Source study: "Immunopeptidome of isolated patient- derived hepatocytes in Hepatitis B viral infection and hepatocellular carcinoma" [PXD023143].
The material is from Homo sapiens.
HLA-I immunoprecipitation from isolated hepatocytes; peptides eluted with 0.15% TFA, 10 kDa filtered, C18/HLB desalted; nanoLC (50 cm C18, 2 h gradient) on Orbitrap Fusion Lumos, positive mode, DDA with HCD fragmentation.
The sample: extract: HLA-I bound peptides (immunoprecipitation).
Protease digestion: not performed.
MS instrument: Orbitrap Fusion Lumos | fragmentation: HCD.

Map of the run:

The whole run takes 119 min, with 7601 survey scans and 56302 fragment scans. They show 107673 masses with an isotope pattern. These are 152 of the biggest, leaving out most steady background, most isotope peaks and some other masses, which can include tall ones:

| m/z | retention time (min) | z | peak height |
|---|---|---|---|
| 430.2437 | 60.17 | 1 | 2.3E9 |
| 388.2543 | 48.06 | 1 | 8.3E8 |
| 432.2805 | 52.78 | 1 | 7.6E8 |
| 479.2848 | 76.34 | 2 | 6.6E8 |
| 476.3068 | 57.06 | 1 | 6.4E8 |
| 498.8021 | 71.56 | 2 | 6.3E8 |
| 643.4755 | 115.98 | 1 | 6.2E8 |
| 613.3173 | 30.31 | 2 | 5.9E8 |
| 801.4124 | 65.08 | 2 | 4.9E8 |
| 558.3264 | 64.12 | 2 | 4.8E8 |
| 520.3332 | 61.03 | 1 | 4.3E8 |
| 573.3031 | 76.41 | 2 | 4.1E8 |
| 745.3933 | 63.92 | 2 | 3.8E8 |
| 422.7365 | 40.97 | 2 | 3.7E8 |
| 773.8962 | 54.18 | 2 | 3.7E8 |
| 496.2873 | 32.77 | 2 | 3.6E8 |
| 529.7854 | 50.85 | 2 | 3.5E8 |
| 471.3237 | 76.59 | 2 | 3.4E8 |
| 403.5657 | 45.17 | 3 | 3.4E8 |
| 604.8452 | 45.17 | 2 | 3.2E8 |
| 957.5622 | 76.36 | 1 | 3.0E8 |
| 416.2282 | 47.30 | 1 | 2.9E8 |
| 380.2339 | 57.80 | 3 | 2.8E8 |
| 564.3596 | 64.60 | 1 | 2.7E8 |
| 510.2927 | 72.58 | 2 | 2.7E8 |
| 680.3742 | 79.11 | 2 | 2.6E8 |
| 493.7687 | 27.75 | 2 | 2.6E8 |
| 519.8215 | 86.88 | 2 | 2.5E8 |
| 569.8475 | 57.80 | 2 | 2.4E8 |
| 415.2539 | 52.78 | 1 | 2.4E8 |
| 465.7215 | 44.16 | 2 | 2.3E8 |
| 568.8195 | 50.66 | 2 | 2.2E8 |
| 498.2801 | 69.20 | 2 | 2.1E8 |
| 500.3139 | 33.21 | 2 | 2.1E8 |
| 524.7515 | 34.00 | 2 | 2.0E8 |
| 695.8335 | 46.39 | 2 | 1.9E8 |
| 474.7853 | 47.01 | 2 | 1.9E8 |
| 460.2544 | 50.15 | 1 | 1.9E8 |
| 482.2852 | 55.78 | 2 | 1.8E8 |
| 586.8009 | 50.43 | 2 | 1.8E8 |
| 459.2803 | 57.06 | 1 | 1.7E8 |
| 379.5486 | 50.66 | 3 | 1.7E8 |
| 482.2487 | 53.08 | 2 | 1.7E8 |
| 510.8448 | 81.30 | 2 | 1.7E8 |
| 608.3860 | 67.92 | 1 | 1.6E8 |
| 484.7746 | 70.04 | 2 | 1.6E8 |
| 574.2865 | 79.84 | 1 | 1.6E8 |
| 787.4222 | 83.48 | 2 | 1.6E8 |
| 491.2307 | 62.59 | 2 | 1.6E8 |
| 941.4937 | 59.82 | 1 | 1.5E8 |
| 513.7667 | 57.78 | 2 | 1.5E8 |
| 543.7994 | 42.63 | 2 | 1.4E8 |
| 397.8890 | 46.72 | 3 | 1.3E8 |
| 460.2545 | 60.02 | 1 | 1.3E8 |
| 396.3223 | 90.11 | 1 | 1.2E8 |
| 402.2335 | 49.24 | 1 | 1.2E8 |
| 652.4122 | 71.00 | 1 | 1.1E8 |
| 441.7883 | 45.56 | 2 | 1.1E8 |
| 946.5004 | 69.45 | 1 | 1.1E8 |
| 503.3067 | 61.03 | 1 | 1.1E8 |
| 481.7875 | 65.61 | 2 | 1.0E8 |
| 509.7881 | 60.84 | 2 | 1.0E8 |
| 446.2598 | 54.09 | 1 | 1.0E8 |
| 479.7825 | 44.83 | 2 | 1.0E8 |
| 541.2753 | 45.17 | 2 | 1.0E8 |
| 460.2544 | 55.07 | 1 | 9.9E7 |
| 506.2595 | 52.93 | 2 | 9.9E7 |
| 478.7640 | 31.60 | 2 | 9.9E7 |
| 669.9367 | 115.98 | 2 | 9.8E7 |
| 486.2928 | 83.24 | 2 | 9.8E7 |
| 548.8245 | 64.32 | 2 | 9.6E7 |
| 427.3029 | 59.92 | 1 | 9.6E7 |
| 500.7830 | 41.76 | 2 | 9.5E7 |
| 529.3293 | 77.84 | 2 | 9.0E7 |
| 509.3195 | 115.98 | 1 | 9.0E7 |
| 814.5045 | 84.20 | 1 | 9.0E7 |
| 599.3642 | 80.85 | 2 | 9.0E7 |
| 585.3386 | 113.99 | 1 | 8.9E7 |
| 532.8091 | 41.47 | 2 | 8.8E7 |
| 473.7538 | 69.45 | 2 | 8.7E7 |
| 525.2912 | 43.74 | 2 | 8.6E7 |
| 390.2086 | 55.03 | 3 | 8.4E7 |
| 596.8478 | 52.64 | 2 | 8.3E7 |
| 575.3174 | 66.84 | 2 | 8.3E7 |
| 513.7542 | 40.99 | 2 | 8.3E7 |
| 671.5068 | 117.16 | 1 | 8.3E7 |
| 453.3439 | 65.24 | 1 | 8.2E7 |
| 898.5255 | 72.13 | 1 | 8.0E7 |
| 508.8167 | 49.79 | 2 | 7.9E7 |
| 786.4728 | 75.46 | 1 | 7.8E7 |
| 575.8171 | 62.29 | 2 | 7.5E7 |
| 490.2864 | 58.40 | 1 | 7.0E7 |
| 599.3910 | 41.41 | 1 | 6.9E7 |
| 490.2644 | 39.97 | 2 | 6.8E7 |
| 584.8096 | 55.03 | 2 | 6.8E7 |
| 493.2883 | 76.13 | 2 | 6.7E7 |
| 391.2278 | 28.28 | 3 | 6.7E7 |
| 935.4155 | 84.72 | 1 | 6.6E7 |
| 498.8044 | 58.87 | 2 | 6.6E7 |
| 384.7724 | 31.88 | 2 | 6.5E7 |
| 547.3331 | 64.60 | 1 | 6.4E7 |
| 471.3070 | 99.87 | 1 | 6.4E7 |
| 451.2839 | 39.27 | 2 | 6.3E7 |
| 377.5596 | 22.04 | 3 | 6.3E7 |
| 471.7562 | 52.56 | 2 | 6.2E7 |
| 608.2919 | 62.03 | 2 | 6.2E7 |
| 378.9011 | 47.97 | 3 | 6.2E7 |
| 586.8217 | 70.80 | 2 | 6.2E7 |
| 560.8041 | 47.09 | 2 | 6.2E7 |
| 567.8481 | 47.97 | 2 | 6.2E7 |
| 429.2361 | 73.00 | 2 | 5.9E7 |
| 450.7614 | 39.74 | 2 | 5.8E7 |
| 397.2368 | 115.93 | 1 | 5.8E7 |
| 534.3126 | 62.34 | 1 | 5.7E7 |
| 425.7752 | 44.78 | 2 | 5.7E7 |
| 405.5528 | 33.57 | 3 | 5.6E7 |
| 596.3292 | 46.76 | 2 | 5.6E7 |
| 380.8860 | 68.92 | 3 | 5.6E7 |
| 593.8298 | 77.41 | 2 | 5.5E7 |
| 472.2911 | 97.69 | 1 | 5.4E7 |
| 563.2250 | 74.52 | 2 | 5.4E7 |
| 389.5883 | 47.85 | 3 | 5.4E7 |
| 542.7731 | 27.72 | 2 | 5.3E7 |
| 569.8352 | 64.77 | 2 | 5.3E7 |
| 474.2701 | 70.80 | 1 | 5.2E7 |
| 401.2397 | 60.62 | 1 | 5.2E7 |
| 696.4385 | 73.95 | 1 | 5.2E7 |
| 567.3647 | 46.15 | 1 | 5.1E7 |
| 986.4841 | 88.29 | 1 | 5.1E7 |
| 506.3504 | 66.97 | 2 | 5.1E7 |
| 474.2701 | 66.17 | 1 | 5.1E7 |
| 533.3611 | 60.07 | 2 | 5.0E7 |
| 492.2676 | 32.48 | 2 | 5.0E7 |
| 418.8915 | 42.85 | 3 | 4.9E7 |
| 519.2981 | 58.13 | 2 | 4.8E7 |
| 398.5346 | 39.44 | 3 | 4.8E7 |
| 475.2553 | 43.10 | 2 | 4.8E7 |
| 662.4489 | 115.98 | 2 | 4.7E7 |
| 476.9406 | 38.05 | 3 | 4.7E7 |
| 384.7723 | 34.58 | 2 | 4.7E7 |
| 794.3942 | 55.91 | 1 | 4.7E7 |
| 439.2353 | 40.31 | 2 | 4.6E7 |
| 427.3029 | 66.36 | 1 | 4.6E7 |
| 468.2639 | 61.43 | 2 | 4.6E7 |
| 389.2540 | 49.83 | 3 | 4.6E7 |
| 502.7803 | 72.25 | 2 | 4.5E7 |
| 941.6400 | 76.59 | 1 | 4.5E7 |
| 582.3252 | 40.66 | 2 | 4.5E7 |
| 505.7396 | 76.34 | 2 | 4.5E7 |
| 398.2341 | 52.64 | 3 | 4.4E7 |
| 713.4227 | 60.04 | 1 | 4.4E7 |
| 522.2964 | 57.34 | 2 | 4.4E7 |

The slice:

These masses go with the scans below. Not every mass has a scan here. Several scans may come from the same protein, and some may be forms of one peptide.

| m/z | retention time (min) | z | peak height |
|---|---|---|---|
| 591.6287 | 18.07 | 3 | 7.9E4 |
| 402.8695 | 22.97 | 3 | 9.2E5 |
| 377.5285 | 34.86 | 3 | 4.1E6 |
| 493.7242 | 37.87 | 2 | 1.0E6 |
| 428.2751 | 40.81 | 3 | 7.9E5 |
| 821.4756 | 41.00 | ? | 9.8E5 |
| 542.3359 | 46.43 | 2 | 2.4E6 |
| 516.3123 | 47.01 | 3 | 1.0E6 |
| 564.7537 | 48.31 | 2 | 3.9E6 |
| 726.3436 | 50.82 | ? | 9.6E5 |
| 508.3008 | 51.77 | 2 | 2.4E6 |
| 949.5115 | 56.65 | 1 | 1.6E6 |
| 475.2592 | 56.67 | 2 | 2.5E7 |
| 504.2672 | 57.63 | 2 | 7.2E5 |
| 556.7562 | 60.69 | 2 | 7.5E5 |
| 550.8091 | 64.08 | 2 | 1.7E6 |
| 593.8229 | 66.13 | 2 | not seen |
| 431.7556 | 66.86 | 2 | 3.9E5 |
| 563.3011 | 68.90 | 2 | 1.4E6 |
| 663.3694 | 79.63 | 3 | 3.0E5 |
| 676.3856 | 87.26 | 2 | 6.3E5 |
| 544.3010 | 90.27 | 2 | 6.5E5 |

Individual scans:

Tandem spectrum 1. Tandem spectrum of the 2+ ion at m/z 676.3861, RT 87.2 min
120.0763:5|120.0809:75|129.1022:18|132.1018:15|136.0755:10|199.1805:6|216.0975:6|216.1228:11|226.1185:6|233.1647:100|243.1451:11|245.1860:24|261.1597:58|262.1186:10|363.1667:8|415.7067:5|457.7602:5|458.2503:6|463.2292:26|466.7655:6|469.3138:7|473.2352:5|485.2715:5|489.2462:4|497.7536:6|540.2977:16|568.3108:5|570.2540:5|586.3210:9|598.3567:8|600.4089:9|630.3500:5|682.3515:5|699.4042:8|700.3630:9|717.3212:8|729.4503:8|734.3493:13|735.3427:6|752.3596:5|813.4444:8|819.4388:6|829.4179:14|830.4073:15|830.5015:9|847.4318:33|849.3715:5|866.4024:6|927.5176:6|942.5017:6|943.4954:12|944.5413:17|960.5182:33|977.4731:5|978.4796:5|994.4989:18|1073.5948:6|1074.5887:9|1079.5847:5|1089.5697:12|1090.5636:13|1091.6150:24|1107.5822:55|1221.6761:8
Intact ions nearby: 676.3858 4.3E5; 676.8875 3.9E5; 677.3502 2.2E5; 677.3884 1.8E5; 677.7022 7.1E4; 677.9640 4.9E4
ID: FLFNTENKLLL
Estimated confidence: high
Also possible: -
Source protein: Isopentenyl-diphosphate Delta-isomerase 1 (IDI1, Q13907)
Ion assignments: immonium F 120.0809, y1 132.1018, internal NT 216.0975, a2 233.1647, internal NK 243.1451, y2 245.1860, b2 261.1597, internal FN 262.1186, internal FNT 363.1667, internal NKLL 469.3138, internal TENK 473.2352, internal ENKL 485.2715, b8++ 497.7536, y5 600.4089, y6 729.4503, b6-H2O 734.3493, b6 752.3596, y7 830.5015, b7-NH3 849.3715, b7 866.4024, y8-NH3 927.5176, y8 944.5413, b8-NH3 977.4731, b8-NH3 M+1 978.4796, b8 994.4989, y9-H2O 1073.5948, y9-NH3 1074.5887, a9 1079.5847, b9-H2O 1089.5697, b9-NH3 1090.5636, y9 1091.6150, b9 1107.5822

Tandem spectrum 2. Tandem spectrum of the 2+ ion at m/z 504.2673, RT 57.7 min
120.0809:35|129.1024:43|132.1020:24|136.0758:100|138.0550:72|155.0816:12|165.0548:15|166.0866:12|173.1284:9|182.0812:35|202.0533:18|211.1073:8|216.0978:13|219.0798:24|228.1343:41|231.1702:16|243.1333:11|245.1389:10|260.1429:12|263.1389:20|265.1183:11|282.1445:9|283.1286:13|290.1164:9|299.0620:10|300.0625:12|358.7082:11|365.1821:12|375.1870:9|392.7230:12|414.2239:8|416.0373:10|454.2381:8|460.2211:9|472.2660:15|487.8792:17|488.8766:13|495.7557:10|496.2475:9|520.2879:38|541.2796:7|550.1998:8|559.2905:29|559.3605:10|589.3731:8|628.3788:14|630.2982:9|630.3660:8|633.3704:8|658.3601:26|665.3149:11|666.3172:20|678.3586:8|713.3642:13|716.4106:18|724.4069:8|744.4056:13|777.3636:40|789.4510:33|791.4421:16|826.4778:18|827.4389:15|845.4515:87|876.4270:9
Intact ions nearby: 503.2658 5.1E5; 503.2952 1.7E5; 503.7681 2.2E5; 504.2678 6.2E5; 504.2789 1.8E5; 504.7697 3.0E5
ID: AM[+15.9949]AEMKVVL
Estimated confidence: fairly high
Also possible: -
Source protein: Cytochrome P450 4F3 (CYP4F3, Q08477) (or a close relative)
Ion assignments: y1 132.1020, b2-CH4SO 155.0816, b2 219.0798, y2 231.1702, b3 290.1164, precursor-CH4SO++ 472.2660, precursor-NH3++ 495.7557, b5 550.1998, y5 589.3731, b7-CH4SO 713.3642, b7 777.3636, y7 789.4510, b8 876.4270

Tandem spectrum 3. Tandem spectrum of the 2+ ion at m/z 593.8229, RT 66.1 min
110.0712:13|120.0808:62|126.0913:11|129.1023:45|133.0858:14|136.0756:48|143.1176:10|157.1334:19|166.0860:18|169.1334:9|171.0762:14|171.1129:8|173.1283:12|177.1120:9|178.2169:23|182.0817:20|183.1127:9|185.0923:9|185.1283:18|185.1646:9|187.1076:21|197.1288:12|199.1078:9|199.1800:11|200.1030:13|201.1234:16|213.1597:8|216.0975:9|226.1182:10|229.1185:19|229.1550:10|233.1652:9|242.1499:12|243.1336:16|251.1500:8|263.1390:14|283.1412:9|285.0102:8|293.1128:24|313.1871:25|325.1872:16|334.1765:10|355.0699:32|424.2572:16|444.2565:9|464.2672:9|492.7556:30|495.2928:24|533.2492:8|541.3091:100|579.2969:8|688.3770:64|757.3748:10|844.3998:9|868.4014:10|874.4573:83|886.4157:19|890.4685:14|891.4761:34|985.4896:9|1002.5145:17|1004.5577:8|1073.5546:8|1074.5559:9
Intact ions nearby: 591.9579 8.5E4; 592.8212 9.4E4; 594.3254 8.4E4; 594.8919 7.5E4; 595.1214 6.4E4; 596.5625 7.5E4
ID: LAQWFPRTPA
Estimated confidence: high
Also possible: -
Source protein: CDGSH iron-sulfur domain-containing protein 3, mitochondrial (CISD3, P0C7P0)
Ion assignments: immonium F 120.0808, a2 157.1334, b2 185.1283, y2 187.1076, b3 313.1871, y4 444.2565, y8-H2O++ 492.7556, internal AQWF 533.2492, y5 541.3091, y6 688.3770, y7 874.4573, y8-NH3 985.4896, y8 1002.5145, y9 1073.5546, y9 M+1 1074.5559

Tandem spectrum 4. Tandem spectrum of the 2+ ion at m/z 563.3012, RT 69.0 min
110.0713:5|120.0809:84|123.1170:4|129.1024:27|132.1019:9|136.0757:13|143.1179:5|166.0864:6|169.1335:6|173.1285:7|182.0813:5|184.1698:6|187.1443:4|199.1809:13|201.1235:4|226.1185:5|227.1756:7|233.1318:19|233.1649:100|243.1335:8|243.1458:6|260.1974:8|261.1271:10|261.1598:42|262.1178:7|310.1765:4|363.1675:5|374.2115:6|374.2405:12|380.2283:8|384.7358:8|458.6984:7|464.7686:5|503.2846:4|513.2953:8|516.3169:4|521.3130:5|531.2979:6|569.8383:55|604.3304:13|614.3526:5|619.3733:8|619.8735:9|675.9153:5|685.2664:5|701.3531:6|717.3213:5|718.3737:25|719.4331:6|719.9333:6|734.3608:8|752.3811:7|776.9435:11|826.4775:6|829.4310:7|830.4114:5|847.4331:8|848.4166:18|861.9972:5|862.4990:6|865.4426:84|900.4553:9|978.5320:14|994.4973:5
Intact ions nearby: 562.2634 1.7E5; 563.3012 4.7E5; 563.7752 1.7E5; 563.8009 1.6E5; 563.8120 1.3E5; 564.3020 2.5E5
Compared with scan 1, the neutral mass is about 226.17 Da lighter. Recurring here: that scan's b2, b8 and y1. Shifted by that mass: that scan's y5 to 374.2405 (y3 here), y6 to 503.2846 (y4 here), y7 to 604.3304 (y5 here), y8 to 718.3737 (y6 here), y9 to 865.4426 (y7 here).
ID: FLFNTENKL
Estimated confidence: high
Also possible: -
Source protein: Isopentenyl-diphosphate Delta-isomerase 1 (IDI1, Q13907)
Ion assignments: immonium F 120.0809, y1 132.1019, a2 233.1649, internal NK 243.1458, y2 260.1974, b2 261.1598, internal FN 262.1178, internal FNT 363.1675, y3 374.2405, y4 503.2846, y5 604.3304, y6-NH3 701.3531, y6 718.3737, y7-H2O 847.4331, y7-NH3 848.4166, y7 865.4426, y8 978.5320, b8 994.4973

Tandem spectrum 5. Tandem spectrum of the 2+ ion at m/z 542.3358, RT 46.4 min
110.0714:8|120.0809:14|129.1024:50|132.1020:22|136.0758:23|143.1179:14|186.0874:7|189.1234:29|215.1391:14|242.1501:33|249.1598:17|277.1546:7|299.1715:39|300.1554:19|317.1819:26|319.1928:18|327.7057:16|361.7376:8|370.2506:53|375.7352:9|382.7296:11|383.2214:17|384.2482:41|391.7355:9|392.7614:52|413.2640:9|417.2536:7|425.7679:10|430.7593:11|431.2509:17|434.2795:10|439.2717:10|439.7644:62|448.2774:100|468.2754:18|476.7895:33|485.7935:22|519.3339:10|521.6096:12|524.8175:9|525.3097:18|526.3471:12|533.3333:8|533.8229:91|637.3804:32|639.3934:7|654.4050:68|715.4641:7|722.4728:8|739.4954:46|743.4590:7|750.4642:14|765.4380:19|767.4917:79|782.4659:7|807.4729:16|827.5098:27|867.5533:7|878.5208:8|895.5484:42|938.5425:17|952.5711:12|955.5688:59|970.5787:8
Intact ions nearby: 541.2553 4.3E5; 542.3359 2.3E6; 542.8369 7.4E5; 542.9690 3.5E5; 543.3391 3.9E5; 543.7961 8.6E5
ID: KQRLQIQGL
Estimated confidence: high
Also possible: -
Source protein: Glycine N-acyltransferase-like protein 1 (GLYATL1, Q969I3)
Ion assignments: y1 132.1020, internal QG 186.0874, y2 189.1234, internal LQ 242.1501, y3-H2O 299.1715, y3-NH3 300.1554, y3 317.1819, b5-NH3++ 319.1928, b5++ 327.7057, b6-NH3++ 375.7352, b6++ 384.2482, b3 413.2640, b7-H2O++ 439.2717, b7-NH3++ 439.7644, b7++ 448.2774, b8-NH3++ 468.2754, b8++ 476.7895, b4 526.3471, precursor-H2O++ 533.3333, precursor-NH3++ 533.8229, b5-NH3 637.3804, b5 654.4050, a6 739.4954, b6-NH3 750.4642, b6 767.4917, y7 827.5098, a7 867.5533, b7-NH3 878.5208, b7 895.5484, y8-NH3 938.5425, b8 952.5711, y8 955.5688

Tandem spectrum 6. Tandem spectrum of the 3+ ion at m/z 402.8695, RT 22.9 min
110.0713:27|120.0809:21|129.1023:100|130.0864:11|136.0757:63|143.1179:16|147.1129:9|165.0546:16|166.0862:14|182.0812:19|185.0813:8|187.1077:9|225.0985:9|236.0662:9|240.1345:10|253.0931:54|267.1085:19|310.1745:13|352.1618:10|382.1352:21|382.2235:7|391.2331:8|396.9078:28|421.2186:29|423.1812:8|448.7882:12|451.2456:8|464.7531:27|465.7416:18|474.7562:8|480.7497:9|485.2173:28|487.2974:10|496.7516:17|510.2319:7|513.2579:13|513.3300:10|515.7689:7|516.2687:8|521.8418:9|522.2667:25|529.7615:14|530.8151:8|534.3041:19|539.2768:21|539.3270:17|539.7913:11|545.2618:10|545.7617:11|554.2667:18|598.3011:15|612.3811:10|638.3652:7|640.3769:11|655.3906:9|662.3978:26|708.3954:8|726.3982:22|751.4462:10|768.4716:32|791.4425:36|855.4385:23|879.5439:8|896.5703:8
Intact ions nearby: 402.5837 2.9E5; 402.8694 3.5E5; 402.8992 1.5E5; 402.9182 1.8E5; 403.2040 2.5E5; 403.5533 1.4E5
ID: VDHEKIYRM[+15.9949]
Estimated confidence: high
Also possible: -
Source protein: Isopentenyl-diphosphate Delta-isomerase 1 (IDI1, Q13907)
Ion assignments: immonium H 110.0713, immonium Y 136.0757, a2 187.1077, b3 352.1618, internal DHE 382.1352, y3-CH4SO 421.2186, y7-CH4SO++ 464.7531, y3 485.2173, y7++ 496.7516, internal DHEK 510.2319, y8-CH4SO++ 522.2667, y4-CH4SO 534.3041, y8-H2O++ 545.2618, y8-H2O++ M+1 545.7617, y8++ 554.2667, y4 598.3011, y5-CH4SO 662.3978, y5 726.3982, y6-CH4SO 791.4425, y6 855.4385

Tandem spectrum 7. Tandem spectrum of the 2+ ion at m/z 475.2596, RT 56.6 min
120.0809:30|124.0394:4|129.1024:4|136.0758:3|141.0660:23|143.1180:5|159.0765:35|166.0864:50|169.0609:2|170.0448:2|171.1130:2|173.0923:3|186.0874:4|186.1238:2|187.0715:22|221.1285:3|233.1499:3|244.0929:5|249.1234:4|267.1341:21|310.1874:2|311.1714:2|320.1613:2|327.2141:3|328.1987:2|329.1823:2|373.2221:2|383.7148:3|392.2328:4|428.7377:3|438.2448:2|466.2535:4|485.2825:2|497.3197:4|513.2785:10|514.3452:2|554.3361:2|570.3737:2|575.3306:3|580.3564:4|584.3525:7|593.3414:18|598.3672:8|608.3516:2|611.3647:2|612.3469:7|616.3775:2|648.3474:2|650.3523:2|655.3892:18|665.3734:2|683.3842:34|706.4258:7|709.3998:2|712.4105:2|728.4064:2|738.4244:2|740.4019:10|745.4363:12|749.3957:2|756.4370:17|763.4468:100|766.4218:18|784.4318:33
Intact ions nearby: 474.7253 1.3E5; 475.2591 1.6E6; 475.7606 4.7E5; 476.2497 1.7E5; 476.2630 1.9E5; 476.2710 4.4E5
ID: GEGIRVATF
Estimated confidence: high
Also possible: -
Source protein: Glycine N-acyltransferase-like protein 1 (GLYATL1, Q969I3)
Ion assignments: immonium F 120.0809, internal GI-CO 143.1180, a2 159.0765, y1 166.0864, b2-H2O 169.0609, internal GI 171.1130, internal AT 173.0923, b2 187.0715, b3 244.0929, y2-H2O 249.1234, y2 267.1341, y3-H2O 320.1613, internal GIR 327.2141, y7-H2O++ 373.2221, b8-H2O++ 383.7148, precursor-H2O++ 466.2535, a5 485.2825, b5 513.2785, y5-H2O 575.3306, a6 584.3525, y5 593.3414, b6 612.3469, a7 655.3892, b7-H2O 665.3734, b7 683.3842, y6 706.4258, y7-H2O 745.4363, a8 756.4370, y7 763.4468, b8-H2O 766.4218, b8 784.4318

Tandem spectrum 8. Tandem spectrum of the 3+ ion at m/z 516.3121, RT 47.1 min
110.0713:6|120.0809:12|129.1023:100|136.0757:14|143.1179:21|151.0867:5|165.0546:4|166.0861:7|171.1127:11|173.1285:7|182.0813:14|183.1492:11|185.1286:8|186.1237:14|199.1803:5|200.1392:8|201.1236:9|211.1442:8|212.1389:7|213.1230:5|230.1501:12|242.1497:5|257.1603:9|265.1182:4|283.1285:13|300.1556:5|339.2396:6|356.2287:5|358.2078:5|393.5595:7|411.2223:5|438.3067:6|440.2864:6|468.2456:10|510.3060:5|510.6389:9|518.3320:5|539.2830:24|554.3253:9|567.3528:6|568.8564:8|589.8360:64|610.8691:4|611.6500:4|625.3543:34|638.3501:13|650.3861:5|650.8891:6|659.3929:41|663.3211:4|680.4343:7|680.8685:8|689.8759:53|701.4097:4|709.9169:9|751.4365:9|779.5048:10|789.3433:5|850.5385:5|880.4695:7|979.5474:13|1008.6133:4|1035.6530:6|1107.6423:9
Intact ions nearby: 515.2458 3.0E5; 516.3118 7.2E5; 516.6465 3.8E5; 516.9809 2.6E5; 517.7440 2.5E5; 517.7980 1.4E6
ID: KTPIKVELVAGKTY
Estimated confidence: high
Also possible: -
Source protein: CDGSH iron-sulfur domain-containing protein 3, mitochondrial (CISD3, P0C7P0)
Ion assignments: immonium Y 136.0757, y1 182.0813, b2-H2O 212.1389, b2-NH3 213.1230, b2 230.1501, internal AGK 257.1603, y2-H2O 265.1182, y2 283.1285, internal PIK 339.2396, internal VAGK 356.2287, internal AGKT 358.2078, y3 411.2223, internal PIKV 438.3067, b4 440.2864, y4 468.2456, precursor-H2O+++ 510.3060, precursor-NH3+++ 510.6389, y5 539.2830, y10++ 554.3253, internal PIKVE 567.3528, b11++ 568.8564, y11++ 610.8691, y6 638.3501, y12-H2O++ 650.3861, y12-H2O++ M+1 650.8891, y12++ 659.3929, internal PIKVEL 680.4343, y13-NH3++ 701.4097, y13++ 709.9169, y7 751.4365, y9 979.5474, y10 1107.6423

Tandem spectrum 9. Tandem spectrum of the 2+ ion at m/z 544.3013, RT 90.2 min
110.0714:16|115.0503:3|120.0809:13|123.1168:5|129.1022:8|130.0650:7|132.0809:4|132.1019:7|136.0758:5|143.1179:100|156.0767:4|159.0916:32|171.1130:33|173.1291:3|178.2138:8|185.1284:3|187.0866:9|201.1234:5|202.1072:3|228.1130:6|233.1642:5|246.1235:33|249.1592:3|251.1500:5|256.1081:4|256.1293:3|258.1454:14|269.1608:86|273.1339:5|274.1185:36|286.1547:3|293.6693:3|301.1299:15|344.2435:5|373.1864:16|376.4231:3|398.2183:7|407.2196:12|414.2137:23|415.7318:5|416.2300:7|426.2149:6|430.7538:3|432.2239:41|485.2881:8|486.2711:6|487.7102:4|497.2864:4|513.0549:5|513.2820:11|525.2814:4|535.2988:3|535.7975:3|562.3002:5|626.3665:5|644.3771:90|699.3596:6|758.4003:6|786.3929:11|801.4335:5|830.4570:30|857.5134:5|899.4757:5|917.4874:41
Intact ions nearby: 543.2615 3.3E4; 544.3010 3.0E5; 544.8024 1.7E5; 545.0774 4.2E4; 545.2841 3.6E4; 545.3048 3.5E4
ID: GLSWVLYHL
Estimated confidence: high
Also possible: -
Source protein: Cytochrome P450 4F3 (CYP4F3, Q08477) (or a close relative)
Ion assignments: immonium H 110.0714, y1 132.1019, immonium Y 136.0758, a2 143.1179, immonium W 159.0916, b2 171.1130, internal LS-CO 173.1291, internal LS 201.1234, internal SW-CO 246.1235, y2-H2O 251.1500, internal SW-H2O 256.1081, b3 258.1454, y2 269.1608, internal YH-CO 273.1339, internal SW 274.1185, internal WV 286.1547, internal YH 301.1299, internal SWV 373.1864, y3-H2O 414.2137, y6++ 415.7318, b4-H2O 426.2149, y3 432.2239, internal LSWV 486.2711, internal VLYH 513.2820, b5-H2O 525.2814, precursor-H2O++ 535.2988, precursor-H2O++ M+1 535.7975, internal WVLY 562.3002, y5 644.3771, b7-H2O 801.4335, y6 830.4570, y7-H2O 899.4757, y7 917.4874

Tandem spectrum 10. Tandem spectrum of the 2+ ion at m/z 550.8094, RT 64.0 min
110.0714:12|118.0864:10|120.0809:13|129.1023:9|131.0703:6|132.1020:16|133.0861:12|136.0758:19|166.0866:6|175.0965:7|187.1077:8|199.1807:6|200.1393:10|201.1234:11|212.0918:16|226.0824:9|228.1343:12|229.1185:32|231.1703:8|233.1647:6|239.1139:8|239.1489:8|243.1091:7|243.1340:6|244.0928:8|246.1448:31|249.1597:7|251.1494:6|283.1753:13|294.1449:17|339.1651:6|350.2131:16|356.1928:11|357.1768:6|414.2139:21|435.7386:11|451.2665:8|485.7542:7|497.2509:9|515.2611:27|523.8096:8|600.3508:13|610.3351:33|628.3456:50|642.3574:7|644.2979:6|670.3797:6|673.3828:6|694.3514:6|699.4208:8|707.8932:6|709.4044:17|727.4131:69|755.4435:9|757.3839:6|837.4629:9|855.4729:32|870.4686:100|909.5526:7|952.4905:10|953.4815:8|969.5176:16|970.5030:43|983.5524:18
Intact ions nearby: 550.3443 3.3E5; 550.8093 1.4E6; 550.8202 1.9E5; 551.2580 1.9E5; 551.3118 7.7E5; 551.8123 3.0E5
ID: YLHTLVQNL
Estimated confidence: high
Also possible: -
Source protein: Phosphatidylcholine-sterol acyltransferase (LCAT, P04180)
Ion assignments: immonium H 110.0714, y1 132.1020, immonium Y 136.0758, y2-H2O 228.1343, y2-NH3 229.1185, internal HT 239.1139, internal QN 243.1091, y2 246.1448, a2 249.1597, internal LH 251.1494, y3-H2O 356.1928, y3-NH3 357.1768, b3 414.2139, internal HTLV 451.2665, b4-H2O 497.2509, b4 515.2611, a5 600.3508, b5-H2O 610.3351, b5 628.3456, y6-NH3 670.3797, a6 699.4208, b6-H2O 709.4044, b6 727.4131, b7-H2O 837.4629, b7 855.4729, b8-NH3 952.4905, b8 969.5176
Another precursor seems to contribute: LIRDGSIDLV (2+, m/z 550.82): y1 118.0864, y2 231.1703, b6 642.3574, b7 755.4435, b8 870.4686, b9 983.5524

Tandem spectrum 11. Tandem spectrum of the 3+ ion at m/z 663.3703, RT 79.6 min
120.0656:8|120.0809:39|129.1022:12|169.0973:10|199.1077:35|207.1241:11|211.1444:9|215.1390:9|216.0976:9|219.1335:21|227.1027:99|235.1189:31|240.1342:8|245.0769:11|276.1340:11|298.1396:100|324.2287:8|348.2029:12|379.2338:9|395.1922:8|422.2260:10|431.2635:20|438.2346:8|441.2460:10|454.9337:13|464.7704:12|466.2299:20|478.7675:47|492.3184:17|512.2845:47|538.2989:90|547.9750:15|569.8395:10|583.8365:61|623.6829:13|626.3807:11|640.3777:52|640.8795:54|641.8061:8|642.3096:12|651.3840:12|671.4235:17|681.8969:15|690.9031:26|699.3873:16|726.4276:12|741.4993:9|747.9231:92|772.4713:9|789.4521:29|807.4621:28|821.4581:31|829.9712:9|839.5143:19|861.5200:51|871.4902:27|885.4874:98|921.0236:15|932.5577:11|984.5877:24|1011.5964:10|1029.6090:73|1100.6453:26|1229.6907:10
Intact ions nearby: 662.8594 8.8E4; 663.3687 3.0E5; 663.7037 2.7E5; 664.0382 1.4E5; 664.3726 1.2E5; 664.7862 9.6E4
ID: no peptide assigned

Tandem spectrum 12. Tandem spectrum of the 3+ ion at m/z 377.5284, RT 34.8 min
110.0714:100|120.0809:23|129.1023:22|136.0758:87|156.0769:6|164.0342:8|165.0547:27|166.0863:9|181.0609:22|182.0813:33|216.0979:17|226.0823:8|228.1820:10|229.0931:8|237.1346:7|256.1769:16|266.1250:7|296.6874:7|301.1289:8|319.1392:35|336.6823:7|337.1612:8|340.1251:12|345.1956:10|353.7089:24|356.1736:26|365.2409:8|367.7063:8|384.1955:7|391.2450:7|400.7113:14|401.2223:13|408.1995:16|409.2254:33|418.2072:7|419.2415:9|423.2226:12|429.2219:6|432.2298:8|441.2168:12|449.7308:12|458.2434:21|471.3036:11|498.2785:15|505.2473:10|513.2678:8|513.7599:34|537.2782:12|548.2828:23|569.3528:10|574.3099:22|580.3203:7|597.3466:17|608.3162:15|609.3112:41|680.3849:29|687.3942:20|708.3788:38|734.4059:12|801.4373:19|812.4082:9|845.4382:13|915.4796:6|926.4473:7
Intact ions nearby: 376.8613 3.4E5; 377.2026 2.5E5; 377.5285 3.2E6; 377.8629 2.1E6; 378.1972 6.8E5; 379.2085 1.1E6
ID: SQNNLRVHY
Estimated confidence: high
Also possible: -
Source protein: Ran-binding protein 9 (RANBP9, Q96S59)
Ion assignments: immonium H 110.0714, immonium Y 136.0758, y1 182.0813, b2 216.0979, y2-H2O 301.1289, y2 319.1392, y6++ 401.2223, y3 418.2072, y7-NH3++ 449.7308, y7++ 458.2434, internal NNLR 498.2785, y8-NH3++ 513.7599, y4 574.3099, y5 687.3942, y6 801.4373, y7 915.4796

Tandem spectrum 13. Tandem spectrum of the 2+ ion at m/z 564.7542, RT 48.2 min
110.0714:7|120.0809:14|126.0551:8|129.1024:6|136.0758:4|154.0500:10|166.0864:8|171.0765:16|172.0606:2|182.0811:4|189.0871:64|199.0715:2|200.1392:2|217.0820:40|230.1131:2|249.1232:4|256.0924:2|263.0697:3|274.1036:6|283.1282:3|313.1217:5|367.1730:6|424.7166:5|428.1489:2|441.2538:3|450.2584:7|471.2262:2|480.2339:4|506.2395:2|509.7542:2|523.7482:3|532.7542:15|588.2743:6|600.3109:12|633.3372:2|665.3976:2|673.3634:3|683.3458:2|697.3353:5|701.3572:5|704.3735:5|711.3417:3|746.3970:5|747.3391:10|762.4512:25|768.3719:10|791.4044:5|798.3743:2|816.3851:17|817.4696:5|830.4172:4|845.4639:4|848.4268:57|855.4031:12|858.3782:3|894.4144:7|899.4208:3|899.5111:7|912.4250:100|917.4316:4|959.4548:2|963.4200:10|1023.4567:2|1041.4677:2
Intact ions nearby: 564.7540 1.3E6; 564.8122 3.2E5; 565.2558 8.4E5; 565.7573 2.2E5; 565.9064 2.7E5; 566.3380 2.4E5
ID: SEGSARLDM[+15.9949]F
Estimated confidence: high
Also possible: -
Source protein: Cytochrome P450 4F3 (CYP4F3, Q08477) (or a close relative)
Ion assignments: immonium F 120.0809, y1 166.0864, a2 189.0871, b2-H2O 199.0715, b2 217.0820, y2-CH4SO 249.1232, b3-H2O 256.0924, internal DM[+15.9949] 263.0697, b3 274.1036, y2 313.1217, y3 428.1489, precursor-CH4SO++ 532.7542, b6 588.2743, y5-CH4SO 633.3372, a7 673.3634, b7-H2O 683.3458, y5 697.3353, b7 701.3572, y6-CH4SO 704.3735, y6 768.3719, y7-CH4SO 791.4044, b8-H2O 798.3743, b8 816.3851, y8-CH4SO 848.4268, y7 855.4031, y8-H2O 894.4144, b9-CH4SO 899.4208, y8 912.4250, b9 963.4200, y9-H2O 1023.4567, y9 1041.4677

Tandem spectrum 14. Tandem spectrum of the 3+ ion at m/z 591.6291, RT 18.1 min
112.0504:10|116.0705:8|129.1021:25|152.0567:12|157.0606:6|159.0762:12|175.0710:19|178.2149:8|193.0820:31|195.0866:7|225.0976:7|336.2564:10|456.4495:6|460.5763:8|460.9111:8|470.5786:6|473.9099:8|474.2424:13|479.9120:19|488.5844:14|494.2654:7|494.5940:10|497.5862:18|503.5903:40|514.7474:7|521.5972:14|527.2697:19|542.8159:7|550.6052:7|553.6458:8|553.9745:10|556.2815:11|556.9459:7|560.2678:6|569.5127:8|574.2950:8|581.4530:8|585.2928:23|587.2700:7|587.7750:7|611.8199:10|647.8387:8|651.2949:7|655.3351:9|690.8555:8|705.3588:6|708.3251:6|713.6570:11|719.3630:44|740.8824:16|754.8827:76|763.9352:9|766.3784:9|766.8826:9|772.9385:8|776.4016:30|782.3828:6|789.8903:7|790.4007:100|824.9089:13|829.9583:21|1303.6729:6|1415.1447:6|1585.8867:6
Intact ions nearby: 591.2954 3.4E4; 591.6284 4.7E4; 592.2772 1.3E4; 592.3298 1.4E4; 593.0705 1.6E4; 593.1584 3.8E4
ID: no peptide assigned

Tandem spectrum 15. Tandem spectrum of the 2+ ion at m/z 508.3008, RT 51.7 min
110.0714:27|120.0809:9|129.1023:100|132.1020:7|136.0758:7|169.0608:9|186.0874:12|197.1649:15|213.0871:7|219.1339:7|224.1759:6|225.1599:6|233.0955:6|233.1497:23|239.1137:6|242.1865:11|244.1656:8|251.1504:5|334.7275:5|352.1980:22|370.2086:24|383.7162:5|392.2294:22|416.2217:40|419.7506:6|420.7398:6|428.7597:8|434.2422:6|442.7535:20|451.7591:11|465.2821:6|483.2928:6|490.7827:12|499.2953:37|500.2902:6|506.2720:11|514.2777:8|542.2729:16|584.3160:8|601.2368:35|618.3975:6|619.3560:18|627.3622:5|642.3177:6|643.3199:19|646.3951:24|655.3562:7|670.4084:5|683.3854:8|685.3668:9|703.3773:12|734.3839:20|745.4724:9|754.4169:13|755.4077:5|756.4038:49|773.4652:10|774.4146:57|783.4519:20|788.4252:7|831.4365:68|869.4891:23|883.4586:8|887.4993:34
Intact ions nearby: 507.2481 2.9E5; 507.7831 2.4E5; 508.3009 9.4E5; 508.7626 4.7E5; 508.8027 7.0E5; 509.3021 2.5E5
ID: KLAGYLHTL
Estimated confidence: high
Also possible: -
Source protein: Phosphatidylcholine-sterol acyltransferase (LCAT, P04180)
Ion assignments: immonium H 110.0714, y1 132.1020, immonium Y 136.0758, b2-H2O 224.1759, b2-NH3 225.1599, y2 233.1497, internal HT 239.1137, b2 242.1865, internal LH 251.1504, y3-H2O 352.1980, y3 370.2086, b7-NH3++ 383.7162, b7++ 392.2294, b8-NH3++ 434.2422, b8++ 442.7535, y4-H2O 465.2821, y4 483.2928, precursor-H2O++ 499.2953, a6 618.3975, b6 646.3951, y6-H2O 685.3668, y6 703.3773, y7-H2O 756.4038, y7 774.4146, b7 783.4519, y8-H2O 869.4891, y8 887.4993

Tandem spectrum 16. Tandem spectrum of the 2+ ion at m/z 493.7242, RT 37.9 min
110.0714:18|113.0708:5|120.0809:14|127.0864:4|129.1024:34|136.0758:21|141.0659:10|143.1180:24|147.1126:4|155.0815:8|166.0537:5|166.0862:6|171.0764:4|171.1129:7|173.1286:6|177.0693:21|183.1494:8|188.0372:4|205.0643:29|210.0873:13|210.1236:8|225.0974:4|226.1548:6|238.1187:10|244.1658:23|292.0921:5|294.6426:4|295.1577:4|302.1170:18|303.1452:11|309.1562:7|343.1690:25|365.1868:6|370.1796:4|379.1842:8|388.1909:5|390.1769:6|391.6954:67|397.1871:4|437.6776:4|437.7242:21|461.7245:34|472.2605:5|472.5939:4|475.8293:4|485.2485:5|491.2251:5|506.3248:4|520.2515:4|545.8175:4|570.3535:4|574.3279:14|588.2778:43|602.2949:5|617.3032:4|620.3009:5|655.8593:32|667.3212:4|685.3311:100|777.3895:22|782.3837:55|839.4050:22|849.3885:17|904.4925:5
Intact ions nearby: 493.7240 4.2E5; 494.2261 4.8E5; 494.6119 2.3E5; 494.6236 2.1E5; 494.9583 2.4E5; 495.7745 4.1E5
ID: M[+15.9949]GPPPTSHF
Estimated confidence: high
Also possible: -
Source protein: SWI/SNF complex subunit SMARCC2 (SMARCC2, Q8TAQ2)
Ion assignments: immonium H 110.0714, immonium F 120.0809, internal GP-CO 127.0864, b2-CH4SO 141.0659, internal GP 155.0815, y1 166.0862, a2 177.0693, b2 205.0643, internal SH 225.0974, b3-CH4SO 238.1187, y5++ 294.6426, b3 302.1170, y2 303.1452, y6++ 343.1690, y3 390.1769, y7++ 391.6954, precursor-CH4SO++ 461.7245, y4 491.2251, internal PPTSH 520.2515, y5 588.2778, internal PPPTSH 617.3032, b7-CH4SO 620.3009, y6-H2O 667.3212, y6 685.3311, y7 782.3837, y8 839.4050

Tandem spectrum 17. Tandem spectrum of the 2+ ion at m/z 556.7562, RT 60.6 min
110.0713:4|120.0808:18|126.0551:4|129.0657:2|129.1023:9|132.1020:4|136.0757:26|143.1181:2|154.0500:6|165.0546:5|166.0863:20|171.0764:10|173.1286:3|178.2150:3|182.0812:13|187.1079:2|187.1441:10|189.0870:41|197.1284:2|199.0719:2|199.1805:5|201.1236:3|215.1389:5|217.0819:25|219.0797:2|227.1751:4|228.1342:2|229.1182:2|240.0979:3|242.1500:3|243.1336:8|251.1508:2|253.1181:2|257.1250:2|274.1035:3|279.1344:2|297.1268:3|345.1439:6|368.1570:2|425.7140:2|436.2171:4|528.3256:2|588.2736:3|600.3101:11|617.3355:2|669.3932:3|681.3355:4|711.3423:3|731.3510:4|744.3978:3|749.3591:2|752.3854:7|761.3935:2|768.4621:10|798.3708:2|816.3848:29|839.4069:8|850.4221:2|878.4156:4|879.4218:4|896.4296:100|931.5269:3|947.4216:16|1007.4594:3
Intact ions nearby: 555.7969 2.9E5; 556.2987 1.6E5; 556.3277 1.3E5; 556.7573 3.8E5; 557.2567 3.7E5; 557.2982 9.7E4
Against scan 13, this peptide measures about 16.00 Da lighter. Recurring here: that scan's b2, b3, b6, b8 and y1. Moved by the same mass: scan 13's b9 to 947.4216, y2 to 297.1268, y5 to 681.3355, y7 to 839.4069, y8 to 896.4296.
ID: SEGSARLDMF
Estimated confidence: high
Also possible: -
Source protein: Cytochrome P450 4F3 (CYP4F3, Q08477) (or a close relative)
Ion assignments: immonium F 120.0808, y1 166.0863, a2 189.0870, b2-H2O 199.0719, internal LD-CO 201.1236, b2 217.0819, internal LD 229.1182, b3 274.1035, y2 297.1268, b6 588.2736, y5 681.3355, b8-H2O 798.3708, b8 816.3848, y7 839.4069, y8-H2O 878.4156, y8-H2O M+1 879.4218, y8 896.4296, b9 947.4216, y9-H2O 1007.4594

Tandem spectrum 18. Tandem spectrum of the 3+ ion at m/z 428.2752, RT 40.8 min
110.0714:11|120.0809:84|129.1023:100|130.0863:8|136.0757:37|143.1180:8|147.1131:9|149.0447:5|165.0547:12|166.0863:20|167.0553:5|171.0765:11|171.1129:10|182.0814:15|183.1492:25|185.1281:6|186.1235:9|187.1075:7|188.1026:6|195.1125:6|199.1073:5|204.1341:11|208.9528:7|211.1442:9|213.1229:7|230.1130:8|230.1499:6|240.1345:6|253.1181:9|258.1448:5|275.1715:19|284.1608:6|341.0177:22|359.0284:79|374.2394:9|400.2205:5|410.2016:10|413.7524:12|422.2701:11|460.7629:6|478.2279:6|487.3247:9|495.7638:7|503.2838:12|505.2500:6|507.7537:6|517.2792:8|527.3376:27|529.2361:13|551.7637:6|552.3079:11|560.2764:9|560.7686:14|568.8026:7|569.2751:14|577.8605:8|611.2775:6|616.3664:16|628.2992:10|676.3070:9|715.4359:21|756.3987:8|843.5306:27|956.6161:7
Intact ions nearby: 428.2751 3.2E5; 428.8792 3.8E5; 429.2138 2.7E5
Compared with scan 8, this peptide measures about 264.11 Da lighter. Shared peaks include that scan's b2. Moved by the same mass: scan 8's y3 to 147.1131 (y1 here), y4 to 204.1341 (y2 here), y5 to 275.1715 (y3 here), y6 to 374.2394 (y4 here), y7 to 487.3247 (y5 here).
ID: KTPIKVELVAGK
Estimated confidence: high
Also possible: -
Source protein: CDGSH iron-sulfur domain-containing protein 3, mitochondrial (CISD3, P0C7P0)
Ion assignments: y1-H2O 129.1023, y1-NH3 130.0863, y1 147.1131, y2-H2O 186.1235, y2-NH3 187.1075, y2 204.1341, b2-NH3 213.1229, b2 230.1499, y3-NH3 258.1448, y3 275.1715, y4 374.2394, y8-NH3++ 413.7524, y8++ 422.2701, y5 487.3247, y10++ 527.3376, y11++ 577.8605, y6 616.3664, y7 715.4359, y8 843.5306, y9 956.6161

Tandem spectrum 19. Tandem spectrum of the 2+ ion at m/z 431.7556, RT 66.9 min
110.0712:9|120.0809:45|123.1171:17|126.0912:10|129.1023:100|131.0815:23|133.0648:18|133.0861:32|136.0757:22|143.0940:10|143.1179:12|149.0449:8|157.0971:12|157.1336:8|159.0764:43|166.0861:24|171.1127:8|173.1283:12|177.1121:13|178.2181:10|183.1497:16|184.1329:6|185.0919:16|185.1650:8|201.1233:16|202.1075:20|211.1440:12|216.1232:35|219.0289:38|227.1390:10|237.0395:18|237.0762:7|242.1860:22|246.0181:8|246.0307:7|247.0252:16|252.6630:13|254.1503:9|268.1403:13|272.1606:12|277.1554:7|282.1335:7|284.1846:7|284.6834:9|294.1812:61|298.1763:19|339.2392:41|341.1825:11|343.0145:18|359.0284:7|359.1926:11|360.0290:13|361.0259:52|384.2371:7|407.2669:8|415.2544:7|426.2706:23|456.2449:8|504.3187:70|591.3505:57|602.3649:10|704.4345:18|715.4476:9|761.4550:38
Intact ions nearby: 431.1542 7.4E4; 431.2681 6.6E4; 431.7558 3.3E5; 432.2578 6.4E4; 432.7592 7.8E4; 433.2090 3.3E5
ID: TGLSPLKF
Estimated confidence: high
Also possible: -
Source protein: CDGSH iron-sulfur domain-containing protein 3, mitochondrial (CISD3, P0C7P0)
Ion assignments: immonium F 120.0809, a2 131.0815, b2 159.0764, y1 166.0861, y4++ 252.6630, b3-H2O 254.1503, b3 272.1606, y2-NH3 277.1554, y2 294.1812, internal LSP 298.1763, internal PLK 339.2392, b4-H2O 341.1825, b4 359.1926, y3 407.2669, internal SPLK 426.2706, b5 456.2449, y4 504.3187, y5 591.3505, y6 704.4345, y7 761.4550

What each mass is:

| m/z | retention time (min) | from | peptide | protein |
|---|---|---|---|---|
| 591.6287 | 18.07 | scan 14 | unassigned | - |
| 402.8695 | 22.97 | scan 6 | VDHEKIYRM[+15.9949] | IDI1 |
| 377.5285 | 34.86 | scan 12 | SQNNLRVHY | RANBP9 |
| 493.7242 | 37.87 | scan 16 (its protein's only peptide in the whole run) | M[+15.9949]GPPPTSHF | SMARCC2 (rests on one peptide) |
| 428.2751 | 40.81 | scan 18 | KTPIKVELVAGK | CISD3 |
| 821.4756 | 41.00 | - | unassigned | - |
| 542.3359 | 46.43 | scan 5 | KQRLQIQGL | GLYATL1 |
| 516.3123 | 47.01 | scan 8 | KTPIKVELVAGKTY | CISD3 |
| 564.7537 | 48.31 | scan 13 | SEGSARLDM[+15.9949]F | CYP4F3 (or a close relative) |
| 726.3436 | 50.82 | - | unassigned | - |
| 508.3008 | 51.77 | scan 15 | KLAGYLHTL | LCAT |
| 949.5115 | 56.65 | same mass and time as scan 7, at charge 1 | GEGIRVATF | GLYATL1 |
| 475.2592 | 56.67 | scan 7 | GEGIRVATF | GLYATL1 |
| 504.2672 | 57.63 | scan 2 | AM[+15.9949]AEMKVVL | CYP4F3 (or a close relative) |
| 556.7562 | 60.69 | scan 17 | SEGSARLDMF | CYP4F3 (or a close relative) |
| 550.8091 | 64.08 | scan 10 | YLHTLVQNL | LCAT |
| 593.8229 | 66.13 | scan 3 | LAQWFPRTPA | CISD3 |
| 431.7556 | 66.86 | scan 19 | TGLSPLKF | CISD3 |
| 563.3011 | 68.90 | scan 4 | FLFNTENKL | IDI1 |
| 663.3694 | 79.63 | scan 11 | unassigned | - |
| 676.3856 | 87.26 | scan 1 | FLFNTENKLLL | IDI1 |
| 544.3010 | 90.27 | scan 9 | GLSWVLYHL | CYP4F3 (or a close relative) |

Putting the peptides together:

- Scans 1, 4 and 6: 3 peptides of Isopentenyl-diphosphate Delta-isomerase 1 (IDI1, Q13907). These scans cover residues 57-67 and 219-227 of its 227 residues.
- Scans 2, 9, 13 and 17: 3 peptides of Cytochrome P450 4F3 (CYP4F3, Q08477). These scans cover residues 183-192, 336-344 and 474-482 of its 520 residues. Each could also come from a close relative.
- Scans 3, 8, 18 and 19: 4 peptides of CDGSH iron-sulfur domain-containing protein 3, mitochondrial (CISD3, P0C7P0). These scans cover residues 28-37, 44-57 and 80-87 of its 127 residues.
- Scans 5 and 7: 2 peptides of Glycine N-acyltransferase-like protein 1 (GLYATL1, Q969I3). These scans cover residues 98-106 and 111-119 of its 302 residues.
- Scans 10 and 15: 2 peptides of Phosphatidylcholine-sterol acyltransferase (LCAT, P04180). These scans cover residues 140-152 of its 440 residues.